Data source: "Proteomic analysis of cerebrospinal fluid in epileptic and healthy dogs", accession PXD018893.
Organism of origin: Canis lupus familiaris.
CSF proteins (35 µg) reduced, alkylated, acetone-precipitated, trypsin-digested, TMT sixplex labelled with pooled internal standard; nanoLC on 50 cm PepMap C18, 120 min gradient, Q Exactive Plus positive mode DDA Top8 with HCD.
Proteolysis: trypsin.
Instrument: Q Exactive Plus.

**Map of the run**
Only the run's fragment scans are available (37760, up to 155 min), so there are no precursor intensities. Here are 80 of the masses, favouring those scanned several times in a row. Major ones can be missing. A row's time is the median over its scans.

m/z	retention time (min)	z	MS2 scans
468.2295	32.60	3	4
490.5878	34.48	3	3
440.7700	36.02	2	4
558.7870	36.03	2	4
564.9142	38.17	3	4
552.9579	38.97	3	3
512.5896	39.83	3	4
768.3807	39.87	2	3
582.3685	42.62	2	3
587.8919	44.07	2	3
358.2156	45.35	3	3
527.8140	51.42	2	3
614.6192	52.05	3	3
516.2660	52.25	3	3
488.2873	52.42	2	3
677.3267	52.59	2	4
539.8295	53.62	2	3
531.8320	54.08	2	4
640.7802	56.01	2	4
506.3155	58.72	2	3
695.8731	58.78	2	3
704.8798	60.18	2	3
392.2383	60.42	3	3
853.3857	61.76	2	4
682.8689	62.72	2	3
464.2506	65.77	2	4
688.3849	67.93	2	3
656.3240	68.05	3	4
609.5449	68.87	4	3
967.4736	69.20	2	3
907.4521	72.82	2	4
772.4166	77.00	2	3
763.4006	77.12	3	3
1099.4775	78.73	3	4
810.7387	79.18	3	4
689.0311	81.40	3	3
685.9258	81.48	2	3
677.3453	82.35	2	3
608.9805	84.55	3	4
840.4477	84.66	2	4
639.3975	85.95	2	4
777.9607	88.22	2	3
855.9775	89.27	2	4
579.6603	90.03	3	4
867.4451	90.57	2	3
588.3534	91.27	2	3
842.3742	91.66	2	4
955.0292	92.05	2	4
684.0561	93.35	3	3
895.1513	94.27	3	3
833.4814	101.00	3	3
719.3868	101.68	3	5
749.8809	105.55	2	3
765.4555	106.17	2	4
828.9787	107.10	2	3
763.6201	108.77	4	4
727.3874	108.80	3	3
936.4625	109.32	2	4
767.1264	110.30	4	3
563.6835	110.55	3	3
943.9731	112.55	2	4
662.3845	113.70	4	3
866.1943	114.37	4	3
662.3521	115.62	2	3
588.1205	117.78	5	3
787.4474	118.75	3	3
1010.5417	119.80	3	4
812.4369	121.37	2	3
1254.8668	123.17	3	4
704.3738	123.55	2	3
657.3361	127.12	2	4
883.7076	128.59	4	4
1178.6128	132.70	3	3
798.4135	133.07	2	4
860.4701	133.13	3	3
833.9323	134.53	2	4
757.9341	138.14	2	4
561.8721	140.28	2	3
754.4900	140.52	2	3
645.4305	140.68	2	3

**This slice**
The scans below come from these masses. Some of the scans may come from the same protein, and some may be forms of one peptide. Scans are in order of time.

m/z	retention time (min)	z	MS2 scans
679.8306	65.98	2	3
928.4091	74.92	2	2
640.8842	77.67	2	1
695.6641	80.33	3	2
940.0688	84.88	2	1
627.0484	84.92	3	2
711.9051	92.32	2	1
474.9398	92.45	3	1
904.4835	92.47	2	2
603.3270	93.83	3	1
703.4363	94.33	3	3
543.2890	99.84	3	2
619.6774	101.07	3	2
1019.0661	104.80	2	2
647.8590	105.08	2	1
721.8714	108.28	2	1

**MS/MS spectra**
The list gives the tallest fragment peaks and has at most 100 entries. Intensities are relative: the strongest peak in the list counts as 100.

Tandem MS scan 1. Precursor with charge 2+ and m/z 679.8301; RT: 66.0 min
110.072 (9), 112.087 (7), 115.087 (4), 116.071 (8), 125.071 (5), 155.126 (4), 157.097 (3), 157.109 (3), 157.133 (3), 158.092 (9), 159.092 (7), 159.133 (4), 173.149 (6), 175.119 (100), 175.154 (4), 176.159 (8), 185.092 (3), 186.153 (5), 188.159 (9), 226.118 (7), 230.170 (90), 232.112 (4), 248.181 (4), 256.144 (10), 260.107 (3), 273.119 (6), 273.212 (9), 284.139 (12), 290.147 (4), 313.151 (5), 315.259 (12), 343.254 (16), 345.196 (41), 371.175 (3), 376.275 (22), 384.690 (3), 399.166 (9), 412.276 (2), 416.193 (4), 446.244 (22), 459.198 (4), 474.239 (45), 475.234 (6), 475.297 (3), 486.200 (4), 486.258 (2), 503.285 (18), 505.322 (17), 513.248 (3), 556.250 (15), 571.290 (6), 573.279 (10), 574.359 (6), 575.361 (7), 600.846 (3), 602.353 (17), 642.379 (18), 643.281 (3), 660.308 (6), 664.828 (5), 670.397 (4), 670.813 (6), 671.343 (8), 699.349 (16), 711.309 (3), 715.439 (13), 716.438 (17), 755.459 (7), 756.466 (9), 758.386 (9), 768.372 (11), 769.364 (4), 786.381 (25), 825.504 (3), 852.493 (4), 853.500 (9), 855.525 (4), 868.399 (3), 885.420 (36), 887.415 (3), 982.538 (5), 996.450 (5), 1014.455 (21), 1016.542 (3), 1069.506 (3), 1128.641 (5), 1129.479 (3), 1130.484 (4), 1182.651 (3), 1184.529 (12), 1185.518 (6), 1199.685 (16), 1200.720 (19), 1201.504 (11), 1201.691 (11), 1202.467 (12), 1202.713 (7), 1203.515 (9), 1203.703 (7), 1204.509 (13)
Labelled peaks:
- 175.119: y1
- 290.147: y2
- 573.279: y4
- 660.308: y5
- 885.420: y7
- 1014.455: y8
- 345.196: b1
- 474.239: b2
- 571.290: b3
- 699.349: b4
- 786.381: b5
- 1069.506: b7
- 1184.529: b8
- 157.109: y1-H2O
- 158.092: y1-NH3
- 273.119: y2-NH3
- 459.198: y3-NH3
- 556.250: y4-NH3
- 643.281: y5-NH3
- 868.399: y7-NH3
- 996.450: y8-H2O
- 768.372: b5-H2O
- 446.244: a2
- 758.386: a5
- 313.151: int. PQS
- 399.166: int. PWD
- 486.200: int. SPWD
- 711.309: int. PQSPWD
- 112.087: imm(R-NH3)
- 159.092: imm(W)
- 230.170: whole tag
Match: [+229.1629]-DEPQSPWDR
Confidence: firm, 99%
Alternatives: none
Source protein: Apolipoprotein A-I (APOA1, P02648)

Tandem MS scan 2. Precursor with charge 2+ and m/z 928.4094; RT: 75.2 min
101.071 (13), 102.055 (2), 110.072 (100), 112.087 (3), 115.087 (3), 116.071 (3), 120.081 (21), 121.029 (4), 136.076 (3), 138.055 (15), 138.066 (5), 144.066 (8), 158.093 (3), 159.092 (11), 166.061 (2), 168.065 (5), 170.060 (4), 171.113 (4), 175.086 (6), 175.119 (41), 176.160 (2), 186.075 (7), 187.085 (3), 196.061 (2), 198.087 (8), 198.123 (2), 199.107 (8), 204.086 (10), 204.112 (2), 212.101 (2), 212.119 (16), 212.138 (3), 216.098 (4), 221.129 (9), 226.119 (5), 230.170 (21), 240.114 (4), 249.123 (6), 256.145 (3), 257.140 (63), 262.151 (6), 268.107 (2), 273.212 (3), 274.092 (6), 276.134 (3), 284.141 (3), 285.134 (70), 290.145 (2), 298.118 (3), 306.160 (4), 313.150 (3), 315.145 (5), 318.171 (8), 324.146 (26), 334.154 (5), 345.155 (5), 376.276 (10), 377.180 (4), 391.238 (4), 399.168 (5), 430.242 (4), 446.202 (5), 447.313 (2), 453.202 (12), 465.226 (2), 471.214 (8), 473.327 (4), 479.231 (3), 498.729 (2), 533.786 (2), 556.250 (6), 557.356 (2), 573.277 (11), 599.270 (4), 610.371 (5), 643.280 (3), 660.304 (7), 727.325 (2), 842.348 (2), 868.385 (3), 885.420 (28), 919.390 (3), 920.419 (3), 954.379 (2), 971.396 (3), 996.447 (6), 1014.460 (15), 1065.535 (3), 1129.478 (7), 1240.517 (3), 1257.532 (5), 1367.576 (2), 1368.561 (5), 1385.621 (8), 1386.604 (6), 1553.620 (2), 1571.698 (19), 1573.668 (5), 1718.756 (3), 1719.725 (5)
Relative to scan 1, the neutral mass is about 497.16 Da heavier. Recurring here: scan 1's y1, y2, y4, y5, y7 and y8. Moved by the same mass: that scan's b1 to 842.348 (b6 here), b2 to 971.396 (b7 here).
Labelled peaks:
- 175.119: y1
- 290.145: y2
- 573.277: y4
- 660.304: y5
- 885.420: y7
- 1014.460: y8
- 1129.478: y9
- 1257.532: y10
- 1385.621: y11
- 1571.698: y12
- 1718.756: y13
- 285.134: b2
- 471.214: b3
- 599.270: b4
- 727.325: b5
- 842.348: b6
- 971.396: b7
- 158.093: y1-NH3
- 556.250: y4-NH3
- 643.280: y5-NH3
- 868.385: y7-NH3
- 996.447: y8-H2O
- 498.729: y8-H2O²⁺
- 1240.517: y10-NH3
- 1367.576: y11-H2O
- 1368.561: y11-NH3
- 453.202: b3-H2O
- 954.379: b7-NH3
- 257.140: a2
- 919.390: p-H2O²⁺
- 198.087: int. QS-H2O
- 198.123: int. PQ-CO
- 216.098: int. QS
- 226.119: int. PQ
- 306.160: int. FW-CO
- 313.150: int. PQS
- 315.145: int. WQ
- 334.154: int. FW
- 399.168: int. PWD
- 101.071: imm(Q)
- 102.055: imm(E)
- 110.072: imm(H)
- 112.087: imm(R-NH3)
- 120.081: imm(F)
- 159.092: imm(W)
Match: HFWQQDEPQSPWDR
Confidence: firm, 99%
Alternatives: none
Source protein: Apolipoprotein A-I (APOA1, P02648)

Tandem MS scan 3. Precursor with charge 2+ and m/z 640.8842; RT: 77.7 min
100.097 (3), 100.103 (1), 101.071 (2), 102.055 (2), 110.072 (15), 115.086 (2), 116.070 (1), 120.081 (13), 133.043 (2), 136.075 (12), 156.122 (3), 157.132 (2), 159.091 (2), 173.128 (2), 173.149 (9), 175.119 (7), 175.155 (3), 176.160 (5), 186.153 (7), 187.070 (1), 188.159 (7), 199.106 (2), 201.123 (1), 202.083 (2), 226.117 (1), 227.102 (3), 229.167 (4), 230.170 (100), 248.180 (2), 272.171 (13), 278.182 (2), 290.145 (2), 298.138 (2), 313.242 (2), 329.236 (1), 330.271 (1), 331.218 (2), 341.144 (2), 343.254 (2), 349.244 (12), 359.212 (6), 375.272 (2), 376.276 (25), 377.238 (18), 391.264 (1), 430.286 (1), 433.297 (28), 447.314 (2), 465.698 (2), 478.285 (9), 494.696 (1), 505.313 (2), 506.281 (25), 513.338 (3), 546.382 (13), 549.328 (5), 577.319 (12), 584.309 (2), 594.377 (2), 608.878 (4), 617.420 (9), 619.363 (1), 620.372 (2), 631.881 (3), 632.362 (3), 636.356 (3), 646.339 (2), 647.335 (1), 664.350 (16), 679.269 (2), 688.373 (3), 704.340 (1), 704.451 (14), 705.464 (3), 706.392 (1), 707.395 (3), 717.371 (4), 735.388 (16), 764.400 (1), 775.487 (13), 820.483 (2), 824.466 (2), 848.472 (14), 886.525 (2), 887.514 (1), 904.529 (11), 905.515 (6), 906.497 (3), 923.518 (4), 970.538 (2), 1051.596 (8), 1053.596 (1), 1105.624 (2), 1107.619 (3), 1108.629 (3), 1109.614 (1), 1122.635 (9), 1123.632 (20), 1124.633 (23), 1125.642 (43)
Labelled peaks:
- 376.276: y1
- 433.297: y2
- 546.382: y3
- 617.420: y4
- 704.451: y5
- 775.487: y6
- 904.529: y7
- 377.238: b1
- 506.281: b2
- 577.319: b3
- 664.350: b4
- 735.388: b5
- 848.472: b6
- 886.525: y7-H2O
- 646.339: b4-H2O
- 717.371: b5-H2O
- 349.244: a1
- 478.285: a2
- 549.328: a3
- 636.356: a4
- 707.395: a5
- 631.881: p-H2O²⁺
- 102.055: imm(E)
- 120.081: imm(F)
- 230.170: whole tag
Match: [+229.1629]-FEASALGK[+229.1629]
Confidence: firm, 99%
Alternatives: none
Source protein: Apolipoprotein A-I (APOA1, P02648)

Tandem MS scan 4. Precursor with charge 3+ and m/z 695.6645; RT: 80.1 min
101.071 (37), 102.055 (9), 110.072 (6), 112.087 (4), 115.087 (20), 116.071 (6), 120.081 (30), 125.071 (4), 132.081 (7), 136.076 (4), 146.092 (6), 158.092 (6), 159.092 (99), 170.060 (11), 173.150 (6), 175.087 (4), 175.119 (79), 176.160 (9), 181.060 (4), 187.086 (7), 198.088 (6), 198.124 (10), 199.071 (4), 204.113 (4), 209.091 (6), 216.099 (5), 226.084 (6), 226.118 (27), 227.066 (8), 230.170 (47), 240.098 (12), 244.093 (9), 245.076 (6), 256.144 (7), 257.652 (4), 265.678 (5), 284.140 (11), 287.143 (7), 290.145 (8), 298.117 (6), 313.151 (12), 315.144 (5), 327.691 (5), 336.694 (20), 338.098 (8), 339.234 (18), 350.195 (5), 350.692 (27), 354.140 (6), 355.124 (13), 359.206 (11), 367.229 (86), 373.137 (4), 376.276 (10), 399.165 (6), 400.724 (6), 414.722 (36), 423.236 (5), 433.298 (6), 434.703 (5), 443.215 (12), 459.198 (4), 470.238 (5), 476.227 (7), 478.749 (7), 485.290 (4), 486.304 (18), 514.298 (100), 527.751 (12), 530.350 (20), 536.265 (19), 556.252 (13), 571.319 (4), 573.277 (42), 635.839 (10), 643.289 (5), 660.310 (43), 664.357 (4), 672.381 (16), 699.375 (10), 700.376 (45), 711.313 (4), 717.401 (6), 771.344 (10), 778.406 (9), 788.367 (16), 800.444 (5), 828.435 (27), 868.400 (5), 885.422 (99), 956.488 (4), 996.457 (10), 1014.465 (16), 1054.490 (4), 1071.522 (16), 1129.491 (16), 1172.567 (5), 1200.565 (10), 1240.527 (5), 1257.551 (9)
Compared with scan 2, the neutral mass is about 229.17 Da heavier. Recurring here: scan 2's y1, y2, y4, y5, y7, y8, y9 and y10. Moved by the same mass: that scan's b2 to 514.298, b3 to 700.376, b4 to 828.435, b5 to 956.488, b6 to 1071.522.
Labelled peaks:
- 175.119: y1
- 290.145: y2
- 476.227: y3
- 573.277: y4
- 287.143: y4²⁺
- 660.310: y5
- 788.367: y6
- 885.422: y7
- 443.215: y7²⁺
- 1014.465: y8
- 1129.491: y9
- 1257.551: y10
- 367.229: b1
- 514.298: b2
- 257.652: b2²⁺
- 700.376: b3
- 350.692: b3²⁺
- 828.435: b4
- 414.722: b4²⁺
- 956.488: b5
- 478.749: b5²⁺
- 1071.522: b6
- 536.265: b6²⁺
- 1200.565: b7
- 158.092: y1-NH3
- 459.198: y3-NH3
- 556.252: y4-NH3
- 643.289: y5-NH3
- 771.344: y6-NH3
- 868.400: y7-NH3
- 434.703: y7-NH3²⁺
- 996.457: y8-H2O
- 1240.527: y10-NH3
- 470.238: b5-NH3²⁺
- 1054.490: b6-NH3
- 527.751: b6-NH3²⁺
- 339.234: a1
- 486.304: a2
- 672.381: a3
- 800.444: a4
- 1172.567: a7
- 198.088: int. QS-H2O
- 198.124: int. PQ-CO
- 216.099: int. QS
- 226.118: int. PQ
- 227.066: int. DE-H2O
- 244.093: int. QD
- 245.076: int. DE
- 256.144: int. PW-CO
- 284.140: int. PW
- 313.151: int. PQS
- 315.144: int. WQ
- 355.124: int. QDE-H2O
- 373.137: int. QDE
- 399.165: int. PWD
- 711.313: int. PQSPWD
- 101.071: imm(Q)
- 102.055: imm(E)
- 110.072: imm(H)
- 112.087: imm(R-NH3)
- 120.081: imm(F)
- 159.092: imm(W)
- 230.170: whole tag
Match: [+229.1629]-HFWQQDEPQSPWDR
Confidence: firm, 99%
Alternatives: none
Source protein: Apolipoprotein A-I (APOA1, P02648)

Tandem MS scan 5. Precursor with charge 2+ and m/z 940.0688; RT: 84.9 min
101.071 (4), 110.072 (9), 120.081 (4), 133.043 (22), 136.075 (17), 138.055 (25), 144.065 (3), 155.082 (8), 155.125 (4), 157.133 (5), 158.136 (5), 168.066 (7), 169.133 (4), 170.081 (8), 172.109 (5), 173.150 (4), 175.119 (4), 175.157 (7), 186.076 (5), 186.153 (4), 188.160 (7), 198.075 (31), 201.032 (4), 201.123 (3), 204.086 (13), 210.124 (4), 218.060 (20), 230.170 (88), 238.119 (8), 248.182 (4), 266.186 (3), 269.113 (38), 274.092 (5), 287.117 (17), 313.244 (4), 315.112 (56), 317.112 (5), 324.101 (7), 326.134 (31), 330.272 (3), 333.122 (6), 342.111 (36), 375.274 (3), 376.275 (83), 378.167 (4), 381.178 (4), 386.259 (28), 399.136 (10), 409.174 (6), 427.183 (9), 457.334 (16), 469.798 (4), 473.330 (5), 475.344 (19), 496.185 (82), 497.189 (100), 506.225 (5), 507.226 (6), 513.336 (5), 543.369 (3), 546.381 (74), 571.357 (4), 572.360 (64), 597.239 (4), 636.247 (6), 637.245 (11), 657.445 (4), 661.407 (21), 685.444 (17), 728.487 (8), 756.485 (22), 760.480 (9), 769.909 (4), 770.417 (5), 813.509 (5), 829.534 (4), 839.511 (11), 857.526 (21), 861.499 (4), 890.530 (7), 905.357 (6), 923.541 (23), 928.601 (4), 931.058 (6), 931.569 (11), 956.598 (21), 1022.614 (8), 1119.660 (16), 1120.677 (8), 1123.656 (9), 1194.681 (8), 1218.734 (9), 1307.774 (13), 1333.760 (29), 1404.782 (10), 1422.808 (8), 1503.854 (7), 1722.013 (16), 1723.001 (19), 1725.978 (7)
Labelled peaks:
- 376.275: y1
- 475.344: y2
- 546.381: y3
- 661.407: y4
- 760.480: y5
- 923.541: y6
- 1022.614: y7
- 1123.656: y8
- 1194.681: y9
- 1307.774: y10
- 1422.808: y11
- 890.530: y12²⁺
- 457.334: b2
- 572.360: b3
- 685.444: b4
- 756.485: b5
- 857.526: b6
- 956.598: b7
- 1119.660: b8
- 1218.734: b9
- 1333.760: b10
- 1404.782: b11
- 1503.854: b12
- 839.511: b6-H2O
- 469.798: b7-H2O²⁺
- 657.445: a4
- 728.487: a5
- 829.534: a6
- 928.601: a7
- 931.058: p-H2O²⁺
- 931.569: p-NH3²⁺
- 378.167: int. YVD
- 136.075: imm(Y)
- 230.170: whole tag
Match: VK[+229.1629]DLATVYVDAVK[+229.1629]
Confidence: firm, 99%
Alternatives: none
Source protein: Apolipoprotein A-I (APOA1, P02648)

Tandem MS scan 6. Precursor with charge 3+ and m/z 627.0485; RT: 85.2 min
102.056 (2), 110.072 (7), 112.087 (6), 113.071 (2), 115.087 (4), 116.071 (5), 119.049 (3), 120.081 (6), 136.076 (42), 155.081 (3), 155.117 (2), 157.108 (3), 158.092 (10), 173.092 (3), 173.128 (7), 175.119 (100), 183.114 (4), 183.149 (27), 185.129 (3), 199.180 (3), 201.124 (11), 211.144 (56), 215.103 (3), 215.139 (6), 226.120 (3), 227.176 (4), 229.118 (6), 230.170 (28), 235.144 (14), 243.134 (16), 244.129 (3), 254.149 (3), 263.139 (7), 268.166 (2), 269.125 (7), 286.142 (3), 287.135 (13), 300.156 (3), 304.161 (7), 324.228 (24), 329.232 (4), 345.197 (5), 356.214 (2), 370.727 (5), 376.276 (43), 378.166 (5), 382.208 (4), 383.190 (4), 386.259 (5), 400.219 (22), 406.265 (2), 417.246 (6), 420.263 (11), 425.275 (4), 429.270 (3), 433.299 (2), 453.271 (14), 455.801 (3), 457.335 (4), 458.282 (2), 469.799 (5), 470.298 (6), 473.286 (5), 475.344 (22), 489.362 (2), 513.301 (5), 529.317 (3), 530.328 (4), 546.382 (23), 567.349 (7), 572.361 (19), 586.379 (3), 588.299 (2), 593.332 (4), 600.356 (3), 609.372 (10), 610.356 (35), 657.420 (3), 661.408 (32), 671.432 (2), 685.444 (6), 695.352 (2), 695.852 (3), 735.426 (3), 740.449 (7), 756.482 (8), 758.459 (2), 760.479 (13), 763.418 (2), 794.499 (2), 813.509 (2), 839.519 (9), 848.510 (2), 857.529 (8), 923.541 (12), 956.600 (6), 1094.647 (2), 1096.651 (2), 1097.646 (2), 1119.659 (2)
The same neutral mass as scan 5, at another charge and at about the same time. Recurring here: that scan's b7, b8, y1, y2, y3, y4, y5 and y6.
Labelled peaks:
- 376.276: y1
- 475.344: y2
- 546.382: y3
- 661.408: y4
- 760.479: y5
- 923.541: y6
- 457.335: b2
- 572.361: b3
- 685.444: b4
- 756.482: b5
- 857.529: b6
- 429.270: b6²⁺
- 956.600: b7
- 1119.659: b8
- 453.271: y6-H2O²⁺
- 839.519: b6-H2O
- 420.263: b6-H2O²⁺
- 469.799: b7-H2O²⁺
- 286.142: int. VDA
- 300.156: int. DLA
- 378.166: int. YVD
- 586.379: int. K[+229.1629]DL
- 136.076: imm(Y)
- 230.170: whole tag
- 470.298: b7-H2O²⁺ iso1
Match: VK[+229.1629]DLATVYVDAVK[+229.1629]
Confidence: firm, 99%
Alternatives: none
Source protein: Apolipoprotein A-I (APOA1, P02648)

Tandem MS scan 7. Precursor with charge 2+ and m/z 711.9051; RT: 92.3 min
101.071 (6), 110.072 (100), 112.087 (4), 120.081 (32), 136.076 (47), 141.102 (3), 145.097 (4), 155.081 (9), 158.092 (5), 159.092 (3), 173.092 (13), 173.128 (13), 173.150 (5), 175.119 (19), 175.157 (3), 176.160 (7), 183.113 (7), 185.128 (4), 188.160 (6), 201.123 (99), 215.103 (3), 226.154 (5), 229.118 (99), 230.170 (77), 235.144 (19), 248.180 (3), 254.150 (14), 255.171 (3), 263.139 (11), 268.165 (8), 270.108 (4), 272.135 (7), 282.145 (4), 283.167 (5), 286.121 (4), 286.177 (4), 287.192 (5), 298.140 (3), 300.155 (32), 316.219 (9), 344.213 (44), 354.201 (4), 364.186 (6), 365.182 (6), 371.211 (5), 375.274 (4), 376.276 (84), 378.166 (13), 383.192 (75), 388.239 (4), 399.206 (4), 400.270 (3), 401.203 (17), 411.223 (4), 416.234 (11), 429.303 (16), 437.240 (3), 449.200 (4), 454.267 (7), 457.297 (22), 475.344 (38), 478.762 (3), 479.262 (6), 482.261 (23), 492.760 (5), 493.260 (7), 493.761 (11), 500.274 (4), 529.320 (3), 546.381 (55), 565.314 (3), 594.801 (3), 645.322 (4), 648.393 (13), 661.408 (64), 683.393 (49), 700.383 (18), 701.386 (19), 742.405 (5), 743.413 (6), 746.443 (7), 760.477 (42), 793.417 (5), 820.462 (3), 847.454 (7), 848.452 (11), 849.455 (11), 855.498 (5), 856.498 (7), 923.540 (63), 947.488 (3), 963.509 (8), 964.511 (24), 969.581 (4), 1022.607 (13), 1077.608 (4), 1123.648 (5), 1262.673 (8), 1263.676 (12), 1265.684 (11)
Compared with scan 5, this peptide measures about 456.33 Da lighter. The peaks in common include that scan's y1, y2, y3, y4, y5, y6, y7 and y8. Shifted by that mass: that scan's b4 to 229.118 (b2 here), b5 to 300.155 (b3 here), b6 to 401.203 (b4 here), b7 to 500.274 (b5 here).
Labelled peaks:
- 376.276: y1
- 475.344: y2
- 546.381: y3
- 661.408: y4
- 760.477: y5
- 923.540: y6
- 1022.607: y7
- 1123.648: y8
- 229.118: b2
- 300.155: b3
- 401.203: b4
- 500.274: b5
- 282.145: b3-H2O
- 383.192: b4-H2O
- 482.261: b5-H2O
- 645.322: b6-H2O
- 201.123: a2
- 145.097: int. AT-CO
- 155.081: int. AT-H2O
- 173.092: int. AT
- 185.128: int. LA
- 215.103: int. VD
- 235.144: int. VY-CO
- 263.139: int. VY
- 268.165: int. LAT-H2O
- 286.177: int. LAT
- 364.186: int. TVY
- 378.166: int. YVD
- 449.200: int. YVDA
- 136.076: imm(Y)
- 230.170: whole tag
Match: DLATVYVDAVK[+229.1629]
Confidence: firm, 99%
Alternatives: none
Source protein: Apolipoprotein A-I (APOA1, P02648)

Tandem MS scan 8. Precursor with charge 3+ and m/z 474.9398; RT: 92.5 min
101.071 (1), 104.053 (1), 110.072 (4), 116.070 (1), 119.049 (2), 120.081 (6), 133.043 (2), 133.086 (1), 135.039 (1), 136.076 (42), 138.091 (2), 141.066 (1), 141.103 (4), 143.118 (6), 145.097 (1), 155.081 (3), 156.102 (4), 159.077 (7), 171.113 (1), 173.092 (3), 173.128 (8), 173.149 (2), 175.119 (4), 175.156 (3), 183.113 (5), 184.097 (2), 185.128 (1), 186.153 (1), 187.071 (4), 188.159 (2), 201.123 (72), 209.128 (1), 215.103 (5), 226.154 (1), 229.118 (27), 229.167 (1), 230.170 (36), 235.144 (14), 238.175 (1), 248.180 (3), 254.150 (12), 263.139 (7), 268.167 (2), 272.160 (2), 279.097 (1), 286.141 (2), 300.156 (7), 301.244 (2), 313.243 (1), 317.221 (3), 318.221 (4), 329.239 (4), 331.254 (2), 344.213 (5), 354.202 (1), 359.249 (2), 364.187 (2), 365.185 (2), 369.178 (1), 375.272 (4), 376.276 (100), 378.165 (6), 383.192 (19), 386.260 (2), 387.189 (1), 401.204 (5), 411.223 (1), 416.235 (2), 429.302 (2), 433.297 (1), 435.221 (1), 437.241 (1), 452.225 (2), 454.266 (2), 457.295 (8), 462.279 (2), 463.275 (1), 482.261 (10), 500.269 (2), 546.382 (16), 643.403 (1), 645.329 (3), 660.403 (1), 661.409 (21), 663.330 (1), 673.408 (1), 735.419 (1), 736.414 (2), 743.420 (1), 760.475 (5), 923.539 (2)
Same neutral mass as scan 7, at another charge and at about the same time. Shared peaks include that scan's b3, b4, b5, y1, y3, y4, y5 and y6.
Labelled peaks:
- 376.276: y1
- 238.175: y2²⁺
- 546.382: y3
- 661.409: y4
- 760.475: y5
- 923.539: y6
- 462.279: y6²⁺
- 229.118: b2
- 300.156: b3
- 401.204: b4
- 500.269: b5
- 663.330: b6
- 359.249: y1-NH3
- 643.403: y4-H2O
- 383.192: b4-H2O
- 482.261: b5-H2O
- 645.329: b6-H2O
- 201.123: a2
- 272.160: a3
- 143.118: int. AV-CO
- 145.097: int. AT-CO
- 155.081: int. AT-H2O
- 159.077: int. DA-CO
- 171.113: int. AV
- 173.092: int. AT
- 185.128: int. LA
- 187.071: int. DA
- 215.103: int. VD
- 235.144: int. VY-CO
- 263.139: int. VY
- 286.141: int. VDA
- 364.187: int. TVY
- 378.165: int. YVD
- 435.221: int. ATVY
- 136.076: imm(Y)
- 230.170: whole tag
Match: DLATVYVDAVK[+229.1629]
Confidence: firm, 99%
Alternatives: none
Source protein: Apolipoprotein A-I (APOA1, P02648)

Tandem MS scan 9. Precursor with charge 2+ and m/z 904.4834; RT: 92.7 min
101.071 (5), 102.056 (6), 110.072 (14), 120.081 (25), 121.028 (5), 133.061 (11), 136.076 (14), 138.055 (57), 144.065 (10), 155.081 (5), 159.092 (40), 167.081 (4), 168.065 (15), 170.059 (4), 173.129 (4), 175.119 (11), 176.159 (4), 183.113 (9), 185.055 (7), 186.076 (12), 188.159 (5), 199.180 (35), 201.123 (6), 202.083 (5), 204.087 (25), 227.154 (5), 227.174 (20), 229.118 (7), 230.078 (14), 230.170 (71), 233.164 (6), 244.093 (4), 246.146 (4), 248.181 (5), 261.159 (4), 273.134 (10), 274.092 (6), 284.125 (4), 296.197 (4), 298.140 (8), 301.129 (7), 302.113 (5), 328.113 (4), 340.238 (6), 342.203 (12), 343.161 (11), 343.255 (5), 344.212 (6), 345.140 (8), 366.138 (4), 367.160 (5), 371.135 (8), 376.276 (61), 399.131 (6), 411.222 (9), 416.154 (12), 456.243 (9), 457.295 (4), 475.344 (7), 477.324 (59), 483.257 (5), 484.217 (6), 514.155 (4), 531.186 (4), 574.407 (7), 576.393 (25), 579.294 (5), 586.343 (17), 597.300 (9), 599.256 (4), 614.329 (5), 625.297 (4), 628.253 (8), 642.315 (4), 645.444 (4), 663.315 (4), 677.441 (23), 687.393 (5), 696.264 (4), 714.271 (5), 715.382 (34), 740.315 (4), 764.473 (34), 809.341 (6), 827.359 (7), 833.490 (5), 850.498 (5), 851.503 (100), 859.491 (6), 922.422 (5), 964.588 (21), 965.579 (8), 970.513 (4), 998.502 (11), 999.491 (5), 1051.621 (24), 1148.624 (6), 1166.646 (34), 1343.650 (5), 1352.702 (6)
Labelled peaks:
- 376.276: y1
- 477.324: y2
- 576.393: y3
- 677.441: y4
- 764.473: y5
- 851.503: y6
- 964.588: y7
- 1051.621: y8
- 1166.646: y9
- 227.174: b2
- 342.203: b3
- 456.243: b4
- 833.490: y6-H2O
- 1148.624: y9-H2O
- 625.297: b5-NH3
- 827.359: b7-NH3
- 199.180: a2
- 173.129: int. SL-CO
- 183.113: int. SL-H2O
- 201.123: int. SL
- 202.083: int. DN-CO
- 229.118: int. LD
- 230.078: int. DN
- 273.134: int. NW-CO
- 301.129: int. NW
- 302.113: int. WD
- 343.161: int. LDN
- 416.154: int. DNW
- 531.186: int. DNWD
- 159.092: imm(W)
- 230.170: whole tag
Match: LLDNWDSLSSTVTK[+229.1629]
Confidence: firm, 99%
Alternatives: none
Source protein: Apolipoprotein A-I (APOA1, P02648)

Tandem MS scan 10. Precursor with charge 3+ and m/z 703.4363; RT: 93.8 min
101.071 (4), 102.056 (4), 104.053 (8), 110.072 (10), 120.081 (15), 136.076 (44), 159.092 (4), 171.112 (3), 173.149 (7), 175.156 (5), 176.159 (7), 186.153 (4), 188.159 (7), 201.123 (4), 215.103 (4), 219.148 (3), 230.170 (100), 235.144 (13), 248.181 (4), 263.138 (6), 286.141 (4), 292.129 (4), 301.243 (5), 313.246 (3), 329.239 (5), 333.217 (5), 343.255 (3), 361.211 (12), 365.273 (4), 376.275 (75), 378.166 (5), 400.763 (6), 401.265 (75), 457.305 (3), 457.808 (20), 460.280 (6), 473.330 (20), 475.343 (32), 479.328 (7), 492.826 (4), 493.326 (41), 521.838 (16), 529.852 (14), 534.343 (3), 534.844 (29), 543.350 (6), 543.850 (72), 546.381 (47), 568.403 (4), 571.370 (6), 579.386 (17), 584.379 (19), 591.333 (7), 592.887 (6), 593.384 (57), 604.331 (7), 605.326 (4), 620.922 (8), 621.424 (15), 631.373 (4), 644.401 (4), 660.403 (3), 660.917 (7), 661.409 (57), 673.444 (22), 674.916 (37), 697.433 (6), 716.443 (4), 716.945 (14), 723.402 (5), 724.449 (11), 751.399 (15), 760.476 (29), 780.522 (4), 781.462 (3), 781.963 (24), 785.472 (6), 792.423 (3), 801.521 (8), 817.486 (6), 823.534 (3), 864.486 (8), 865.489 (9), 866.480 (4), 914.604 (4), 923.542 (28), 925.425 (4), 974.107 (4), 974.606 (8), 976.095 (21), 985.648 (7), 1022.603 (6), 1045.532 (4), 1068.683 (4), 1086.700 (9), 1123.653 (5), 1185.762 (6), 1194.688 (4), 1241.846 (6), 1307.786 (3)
Relative to scan 6, this peptide measures about 229.16 Da heavier. Shared peaks include scan 6's y1, y2, y3, y4, y5 and y6. Shifted by that mass, divided by the ion's charge: scan 6's b3 to 801.521, b4 to 914.604, b5 to 985.648, b6 to 1086.700, b6²⁺ to 543.850.
Labelled peaks:
- 376.275: y1
- 475.343: y2
- 546.381: y3
- 661.409: y4
- 760.476: y5
- 923.542: y6
- 1022.603: y7
- 1123.653: y8
- 1194.688: y9
- 1307.786: y10
- 329.239: b1
- 801.521: b3
- 401.265: b3²⁺
- 914.604: b4
- 457.808: b4²⁺
- 985.648: b5
- 493.326: b5²⁺
- 1086.700: b6
- 543.850: b6²⁺
- 1185.762: b7
- 593.384: b7²⁺
- 674.916: b8²⁺
- 724.449: b9²⁺
- 781.963: b10²⁺
- 817.486: b11²⁺
- 1068.683: b6-H2O
- 534.844: b6-H2O²⁺
- 584.379: b7-H2O²⁺
- 301.243: a1
- 697.433: p-H2O³⁺
- 171.112: int. AV
- 201.123: int. TV
- 215.103: int. VD
- 235.144: int. VY-CO
- 263.138: int. VY
- 286.141: int. VDA
- 378.166: int. YVD
- 136.076: imm(Y)
- 230.170: whole tag
Match: [+229.1629]-VK[+229.1629]DLATVYVDAVK[+229.1629]
Confidence: firm, 99%
Alternatives: none
Source protein: Apolipoprotein A-I (APOA1, P02648)

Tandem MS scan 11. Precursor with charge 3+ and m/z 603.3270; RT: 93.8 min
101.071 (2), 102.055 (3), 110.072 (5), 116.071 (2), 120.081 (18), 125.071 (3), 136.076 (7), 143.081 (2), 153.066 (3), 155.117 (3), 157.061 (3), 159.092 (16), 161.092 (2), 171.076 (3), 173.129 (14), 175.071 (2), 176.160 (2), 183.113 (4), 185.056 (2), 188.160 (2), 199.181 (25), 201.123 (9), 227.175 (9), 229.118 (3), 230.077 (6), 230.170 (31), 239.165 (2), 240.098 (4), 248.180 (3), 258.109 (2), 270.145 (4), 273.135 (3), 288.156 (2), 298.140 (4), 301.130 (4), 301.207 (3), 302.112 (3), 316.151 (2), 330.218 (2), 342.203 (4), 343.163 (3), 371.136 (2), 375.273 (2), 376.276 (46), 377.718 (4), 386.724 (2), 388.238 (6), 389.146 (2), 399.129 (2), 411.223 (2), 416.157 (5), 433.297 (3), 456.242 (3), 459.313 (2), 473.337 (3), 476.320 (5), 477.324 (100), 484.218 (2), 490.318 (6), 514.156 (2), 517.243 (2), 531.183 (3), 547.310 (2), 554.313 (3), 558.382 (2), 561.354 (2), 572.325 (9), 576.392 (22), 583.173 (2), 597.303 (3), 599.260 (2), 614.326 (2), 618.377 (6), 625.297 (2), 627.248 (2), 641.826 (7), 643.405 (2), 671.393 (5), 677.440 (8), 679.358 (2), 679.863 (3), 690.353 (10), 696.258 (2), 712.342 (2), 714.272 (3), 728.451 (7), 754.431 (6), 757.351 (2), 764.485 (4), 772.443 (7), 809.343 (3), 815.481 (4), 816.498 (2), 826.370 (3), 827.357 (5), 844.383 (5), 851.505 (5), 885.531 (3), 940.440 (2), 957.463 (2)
Same neutral mass as scan 9, in a different charge state. Recurring here: scan 9's b2, b3, b4, y1, y2, y3, y4 and y6.
Labelled peaks:
- 376.276: y1
- 477.324: y2
- 239.165: y2²⁺
- 576.392: y3
- 677.440: y4
- 851.505: y6
- 227.175: b2
- 342.203: b3
- 456.242: b4
- 757.351: b6
- 844.383: b7
- 957.463: b8
- 459.313: y2-H2O
- 558.382: y3-H2O
- 330.218: y4-H2O²⁺
- 625.297: b5-NH3
- 826.370: b7-H2O
- 827.357: b7-NH3
- 940.440: b8-NH3
- 199.181: a2
- 157.061: int. SS-H2O
- 173.129: int. SL-CO
- 175.071: int. SS
- 183.113: int. SL-H2O
- 201.123: int. SL
- 229.118: int. LD
- 230.077: int. DN
- 270.145: int. SLS-H2O
- 273.135: int. NW-CO
- 288.156: int. SLS
- 298.140: int. DSL-H2O
- 301.130: int. NW
- 302.112: int. WD
- 316.151: int. DSL
- 343.163: int. LDN
- 371.136: int. WDS-H2O
- 389.146: int. WDS
- 416.157: int. DNW
- 531.183: int. DNWD
- 159.092: imm(W)
- 230.170: whole tag
Match: LLDNWDSLSSTVTK[+229.1629]
Confidence: firm, 99%
Alternatives: none
Source protein: Apolipoprotein A-I (APOA1, P02648)

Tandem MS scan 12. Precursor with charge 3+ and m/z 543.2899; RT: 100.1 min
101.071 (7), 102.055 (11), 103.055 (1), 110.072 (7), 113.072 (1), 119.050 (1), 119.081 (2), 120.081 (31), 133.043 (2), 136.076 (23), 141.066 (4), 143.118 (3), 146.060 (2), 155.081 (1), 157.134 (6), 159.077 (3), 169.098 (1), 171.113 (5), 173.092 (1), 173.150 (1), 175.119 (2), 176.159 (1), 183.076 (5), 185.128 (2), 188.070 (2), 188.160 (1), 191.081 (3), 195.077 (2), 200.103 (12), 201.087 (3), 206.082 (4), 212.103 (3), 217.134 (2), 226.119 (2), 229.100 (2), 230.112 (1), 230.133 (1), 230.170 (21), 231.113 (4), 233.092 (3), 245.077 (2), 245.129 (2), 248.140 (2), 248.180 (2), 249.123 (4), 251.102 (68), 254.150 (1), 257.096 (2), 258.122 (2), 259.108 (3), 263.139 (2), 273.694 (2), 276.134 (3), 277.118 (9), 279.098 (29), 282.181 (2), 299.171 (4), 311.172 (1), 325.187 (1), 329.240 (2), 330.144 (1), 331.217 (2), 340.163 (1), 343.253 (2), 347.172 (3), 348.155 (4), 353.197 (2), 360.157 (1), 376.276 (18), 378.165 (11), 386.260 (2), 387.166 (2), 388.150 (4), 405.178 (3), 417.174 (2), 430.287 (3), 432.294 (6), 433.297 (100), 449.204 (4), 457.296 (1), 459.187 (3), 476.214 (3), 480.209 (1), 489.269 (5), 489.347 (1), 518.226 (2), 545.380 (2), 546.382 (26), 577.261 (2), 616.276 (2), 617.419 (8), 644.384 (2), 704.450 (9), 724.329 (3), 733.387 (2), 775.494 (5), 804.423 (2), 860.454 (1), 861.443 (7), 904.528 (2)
Compared with scan 3, the neutral mass is about 347.09 Da heavier. Recurring here: scan 3's y1, y2, y3, y4, y5, y6 and y7. Moved by the same mass: that scan's b1 to 724.329 (b6 here).
Labelled peaks:
- 376.276: y1
- 433.297: y2
- 546.382: y3
- 273.694: y3²⁺
- 617.419: y4
- 704.450: y5
- 775.494: y6
- 904.528: y7
- 279.098: b2
- 378.165: b3
- 449.204: b4
- 577.261: b5
- 724.329: b6
- 360.157: b3-H2O
- 251.102: a2
- 141.066: int. AS-H2O
- 143.118: int. VA-CO
- 157.134: int. AL-CO
- 159.077: int. AS
- 171.113: int. VA
- 173.092: int. EA-CO
- 183.076: int. EA-H2O
- 185.128: int. AL
- 200.103: int. AQ
- 201.087: int. EA
- 212.103: int. ASA-H2O
- 230.112: int. ASA
- 248.140: int. QF-CO
- 249.123: int. FE-CO
- 259.108: int. FE-H2O
- 263.139: int. YV
- 276.134: int. QF
- 277.118: int. FE
- 299.171: int. VAQ
- 330.144: int. FEA-H2O
- 347.172: int. AQF
- 348.155: int. FEA
- 387.166: int. QFE-H2O
- 405.178: int. QFE
- 476.214: int. AQFE
- 101.071: imm(Q)
- 102.055: imm(E)
- 120.081: imm(F)
- 136.076: imm(Y)
- 230.170: whole tag
Match: DYVAQFEASALGK[+229.1629]
Confidence: firm, 99%
Alternatives: none
Source protein: Apolipoprotein A-I (APOA1, P02648)

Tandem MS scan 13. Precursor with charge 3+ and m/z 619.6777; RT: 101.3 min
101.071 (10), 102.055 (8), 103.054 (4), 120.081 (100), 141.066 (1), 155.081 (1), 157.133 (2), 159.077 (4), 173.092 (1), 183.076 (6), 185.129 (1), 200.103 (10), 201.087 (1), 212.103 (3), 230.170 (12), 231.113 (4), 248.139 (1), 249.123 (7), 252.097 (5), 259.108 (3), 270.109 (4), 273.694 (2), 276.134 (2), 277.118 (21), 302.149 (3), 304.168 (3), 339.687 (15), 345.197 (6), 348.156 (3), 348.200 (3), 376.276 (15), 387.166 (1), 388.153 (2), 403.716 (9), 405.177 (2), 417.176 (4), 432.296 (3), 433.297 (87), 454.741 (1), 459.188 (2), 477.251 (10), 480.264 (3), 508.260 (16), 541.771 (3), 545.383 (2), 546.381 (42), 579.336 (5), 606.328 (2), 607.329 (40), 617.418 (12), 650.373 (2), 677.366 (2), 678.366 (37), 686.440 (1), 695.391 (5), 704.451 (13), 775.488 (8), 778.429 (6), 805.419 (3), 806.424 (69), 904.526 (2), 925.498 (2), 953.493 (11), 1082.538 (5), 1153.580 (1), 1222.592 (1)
Against scan 12, this peptide measures about 229.16 Da heavier. Shared peaks include that scan's y1, y2, y3, y3²⁺, y4, y5, y6 and y7. Moved by the same mass: that scan's b2 to 508.260, b3 to 607.329, b4 to 678.366, b5 to 806.424, b6 to 953.493.
Labelled peaks:
- 376.276: y1
- 433.297: y2
- 546.381: y3
- 273.694: y3²⁺
- 617.418: y4
- 704.451: y5
- 775.488: y6
- 904.526: y7
- 345.197: b1
- 508.260: b2
- 607.329: b3
- 678.366: b4
- 806.424: b5
- 953.493: b6
- 1082.538: b7
- 1153.580: b8
- 686.440: y5-H2O
- 1222.592: b9-H2O
- 480.264: a2
- 579.336: a3
- 650.373: a4
- 778.429: a5
- 925.498: a6
- 141.066: int. AS-H2O
- 157.133: int. AL-CO
- 159.077: int. AS
- 173.092: int. EA-CO
- 183.076: int. EA-H2O
- 185.129: int. AL
- 200.103: int. AQ
- 201.087: int. EA
- 248.139: int. QF-CO
- 249.123: int. FE-CO
- 259.108: int. FE-H2O
- 276.134: int. QF
- 277.118: int. FE
- 348.156: int. FEA
- 387.166: int. QFE-H2O
- 405.177: int. QFE
- 101.071: imm(Q)
- 102.055: imm(E)
- 120.081: imm(F)
- 230.170: whole tag
Match: [+229.1629]-DYVAQFEASALGK[+229.1629]
Confidence: firm, 99%
Alternatives: none
Source protein: Apolipoprotein A-I (APOA1, P02648)

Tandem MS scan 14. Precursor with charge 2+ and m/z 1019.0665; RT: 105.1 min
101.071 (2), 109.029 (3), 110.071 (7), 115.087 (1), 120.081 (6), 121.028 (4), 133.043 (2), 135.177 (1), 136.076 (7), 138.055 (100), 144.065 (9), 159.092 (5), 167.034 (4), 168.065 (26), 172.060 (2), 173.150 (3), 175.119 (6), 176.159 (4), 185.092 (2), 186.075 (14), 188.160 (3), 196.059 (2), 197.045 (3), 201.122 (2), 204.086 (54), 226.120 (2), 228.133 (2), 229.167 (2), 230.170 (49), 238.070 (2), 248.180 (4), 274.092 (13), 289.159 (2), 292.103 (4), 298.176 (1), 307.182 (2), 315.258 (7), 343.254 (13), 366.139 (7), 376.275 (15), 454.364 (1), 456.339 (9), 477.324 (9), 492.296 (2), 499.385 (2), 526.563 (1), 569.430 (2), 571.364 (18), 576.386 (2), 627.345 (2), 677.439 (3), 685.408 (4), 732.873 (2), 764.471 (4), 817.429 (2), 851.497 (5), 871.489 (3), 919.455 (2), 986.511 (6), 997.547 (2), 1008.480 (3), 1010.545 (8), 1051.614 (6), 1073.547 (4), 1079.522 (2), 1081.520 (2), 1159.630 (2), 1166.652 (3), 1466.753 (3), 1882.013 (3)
Compared with scan 11, this peptide measures about 229.16 Da heavier. Recurring here: scan 11's y1, y2, y3, y4 and y6. Moved by the same mass: that scan's b2 to 456.339, b3 to 571.364, b4 to 685.408, b6 to 986.511, b7 to 1073.547.
Labelled peaks:
- 376.275: y1
- 477.324: y2
- 576.386: y3
- 677.439: y4
- 764.471: y5
- 851.497: y6
- 1051.614: y8
- 1166.652: y9
- 1466.753: y11
- 343.254: b1
- 456.339: b2
- 571.364: b3
- 685.408: b4
- 871.489: b5
- 986.511: b6
- 1073.547: b7
- 315.258: a1
- 1010.545: p-NH3²⁺
- 159.092: imm(W)
- 230.170: whole tag
Match: [+229.1629]-LLDNWDSLSSTVTK[+229.1629]
Confidence: firm, 99%
Alternatives: none
Source protein: Apolipoprotein A-I (APOA1, P02648)

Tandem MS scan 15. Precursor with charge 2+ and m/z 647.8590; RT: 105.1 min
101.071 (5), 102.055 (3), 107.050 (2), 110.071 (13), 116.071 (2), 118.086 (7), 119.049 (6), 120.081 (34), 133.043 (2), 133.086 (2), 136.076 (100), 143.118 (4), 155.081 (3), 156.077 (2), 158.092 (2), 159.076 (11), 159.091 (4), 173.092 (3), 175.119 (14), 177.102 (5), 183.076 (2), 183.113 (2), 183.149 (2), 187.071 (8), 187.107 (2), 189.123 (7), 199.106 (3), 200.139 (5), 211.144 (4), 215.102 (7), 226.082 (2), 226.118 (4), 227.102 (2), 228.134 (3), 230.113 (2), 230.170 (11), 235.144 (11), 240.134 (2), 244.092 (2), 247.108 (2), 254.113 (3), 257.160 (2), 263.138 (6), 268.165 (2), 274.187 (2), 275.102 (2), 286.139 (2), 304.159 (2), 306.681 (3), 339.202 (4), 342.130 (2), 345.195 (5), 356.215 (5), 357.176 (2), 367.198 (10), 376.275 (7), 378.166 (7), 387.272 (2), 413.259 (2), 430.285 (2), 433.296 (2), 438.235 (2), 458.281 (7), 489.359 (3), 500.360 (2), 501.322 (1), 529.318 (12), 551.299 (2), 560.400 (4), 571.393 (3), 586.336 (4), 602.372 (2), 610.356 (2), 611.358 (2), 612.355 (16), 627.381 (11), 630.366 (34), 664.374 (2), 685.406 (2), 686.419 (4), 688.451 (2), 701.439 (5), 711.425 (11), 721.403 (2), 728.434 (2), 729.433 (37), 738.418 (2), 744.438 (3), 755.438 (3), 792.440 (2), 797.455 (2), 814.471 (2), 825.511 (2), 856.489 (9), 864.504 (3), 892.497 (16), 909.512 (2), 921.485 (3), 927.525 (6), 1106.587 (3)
Labelled peaks:
- 118.086: y1
- 189.123: y2
- 345.195: b1
- 458.281: b2
- 529.318: b3
- 630.366: b4
- 729.433: b5
- 892.497: b6
- 1106.587: b8
- 286.139: y3-H2O
- 612.355: b4-H2O
- 711.425: b5-H2O
- 430.285: a2
- 501.322: a3
- 602.372: a4
- 701.439: a5
- 864.504: a6
- 155.081: int. AT-H2O
- 159.076: int. DA-CO
- 173.092: int. AT
- 187.071: int. DA
- 187.107: int. VD-CO
- 215.102: int. VD
- 235.144: int. VY-CO
- 263.138: int. VY
- 378.166: int. YVD
- 136.076: imm(Y)
- 230.170: whole tag
Match: [+229.1629]-DLATVYVDAV
Confidence: firm, 99%
Alternatives: none
Source protein: Apolipoprotein A-I (APOA1, P02648)

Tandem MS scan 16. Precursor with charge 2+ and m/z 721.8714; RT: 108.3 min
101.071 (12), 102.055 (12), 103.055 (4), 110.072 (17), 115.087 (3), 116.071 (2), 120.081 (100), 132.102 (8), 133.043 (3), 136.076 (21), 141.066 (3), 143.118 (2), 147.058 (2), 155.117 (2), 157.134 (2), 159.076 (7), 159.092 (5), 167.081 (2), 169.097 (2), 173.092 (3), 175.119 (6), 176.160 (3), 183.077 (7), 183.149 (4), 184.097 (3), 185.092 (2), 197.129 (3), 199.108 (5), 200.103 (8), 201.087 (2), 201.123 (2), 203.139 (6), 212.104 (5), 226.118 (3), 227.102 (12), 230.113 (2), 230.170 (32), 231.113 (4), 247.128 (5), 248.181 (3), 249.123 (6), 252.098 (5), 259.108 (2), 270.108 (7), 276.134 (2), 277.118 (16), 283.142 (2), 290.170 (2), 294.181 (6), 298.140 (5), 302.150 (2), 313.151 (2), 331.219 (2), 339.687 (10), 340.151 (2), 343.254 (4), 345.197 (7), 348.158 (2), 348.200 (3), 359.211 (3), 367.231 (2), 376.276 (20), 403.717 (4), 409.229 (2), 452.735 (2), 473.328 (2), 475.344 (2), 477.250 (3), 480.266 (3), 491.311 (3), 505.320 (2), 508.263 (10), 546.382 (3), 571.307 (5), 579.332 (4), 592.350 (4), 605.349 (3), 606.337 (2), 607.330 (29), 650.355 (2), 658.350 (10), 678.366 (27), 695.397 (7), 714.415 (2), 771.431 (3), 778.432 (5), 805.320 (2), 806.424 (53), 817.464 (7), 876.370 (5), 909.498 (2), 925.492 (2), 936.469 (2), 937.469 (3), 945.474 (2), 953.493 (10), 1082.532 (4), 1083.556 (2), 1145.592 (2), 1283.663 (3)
Compared with scan 13, this peptide measures about 414.28 Da lighter. Recurring here: that scan's b1, b2, b3, b4, b5, b6 and b7. Shifted by that mass: that scan's y3 to 132.102 (y1 here), y4 to 203.139 (y2 here), y5 to 290.170 (y3 here).
Labelled peaks:
- 132.102: y1
- 203.139: y2
- 290.170: y3
- 345.197: b1
- 508.263: b2
- 607.330: b3
- 678.366: b4
- 806.424: b5
- 953.493: b6
- 1082.532: b7
- 936.469: b6-NH3
- 480.266: a2
- 579.332: a3
- 778.432: a5
- 925.492: a6
- 141.066: int. AS-H2O
- 159.076: int. AS
- 173.092: int. EA-CO
- 183.077: int. EA-H2O
- 200.103: int. AQ
- 201.087: int. EA
- 212.104: int. ASA-H2O
- 230.113: int. ASA
- 249.123: int. FE-CO
- 259.108: int. FE-H2O
- 276.134: int. QF
- 277.118: int. FE
- 348.158: int. FEA
- 101.071: imm(Q)
- 102.055: imm(E)
- 120.081: imm(F)
- 136.076: imm(Y)
- 230.170: whole tag
Match: [+229.1629]-DYVAQFEASAL
Confidence: firm, 99%
Alternatives: none
Source protein: Apolipoprotein A-I (APOA1, P02648)

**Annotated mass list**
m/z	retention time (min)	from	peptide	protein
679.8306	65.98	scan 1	[+229.1629]-DEPQSPWDR	APOA1
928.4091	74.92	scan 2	HFWQQDEPQSPWDR	APOA1
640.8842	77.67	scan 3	[+229.1629]-FEASALGK[+229.1629]	APOA1
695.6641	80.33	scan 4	[+229.1629]-HFWQQDEPQSPWDR	APOA1
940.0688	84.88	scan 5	VK[+229.1629]DLATVYVDAVK[+229.1629]	APOA1
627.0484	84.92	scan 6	VK[+229.1629]DLATVYVDAVK[+229.1629]	APOA1
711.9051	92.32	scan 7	DLATVYVDAVK[+229.1629]	APOA1
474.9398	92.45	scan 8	DLATVYVDAVK[+229.1629]	APOA1
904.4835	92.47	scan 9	LLDNWDSLSSTVTK[+229.1629]	APOA1
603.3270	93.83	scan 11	LLDNWDSLSSTVTK[+229.1629]	APOA1
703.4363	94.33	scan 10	[+229.1629]-VK[+229.1629]DLATVYVDAVK[+229.1629]	APOA1
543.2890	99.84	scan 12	DYVAQFEASALGK[+229.1629]	APOA1
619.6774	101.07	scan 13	[+229.1629]-DYVAQFEASALGK[+229.1629]	APOA1
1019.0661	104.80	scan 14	[+229.1629]-LLDNWDSLSSTVTK[+229.1629]	APOA1
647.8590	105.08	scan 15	[+229.1629]-DLATVYVDAV	APOA1
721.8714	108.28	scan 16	[+229.1629]-DYVAQFEASAL	APOA1

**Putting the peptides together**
- Scans 1, 2, 3, 4, 5, 6, 7, 8, 9, 10, 11, 12, 13, 14, 15 and 16: 9 peptides of Apolipoprotein A-I (APOA1, P02648). These scans cover residues 20-46, 51-63 and 69-82 of its 266 residues.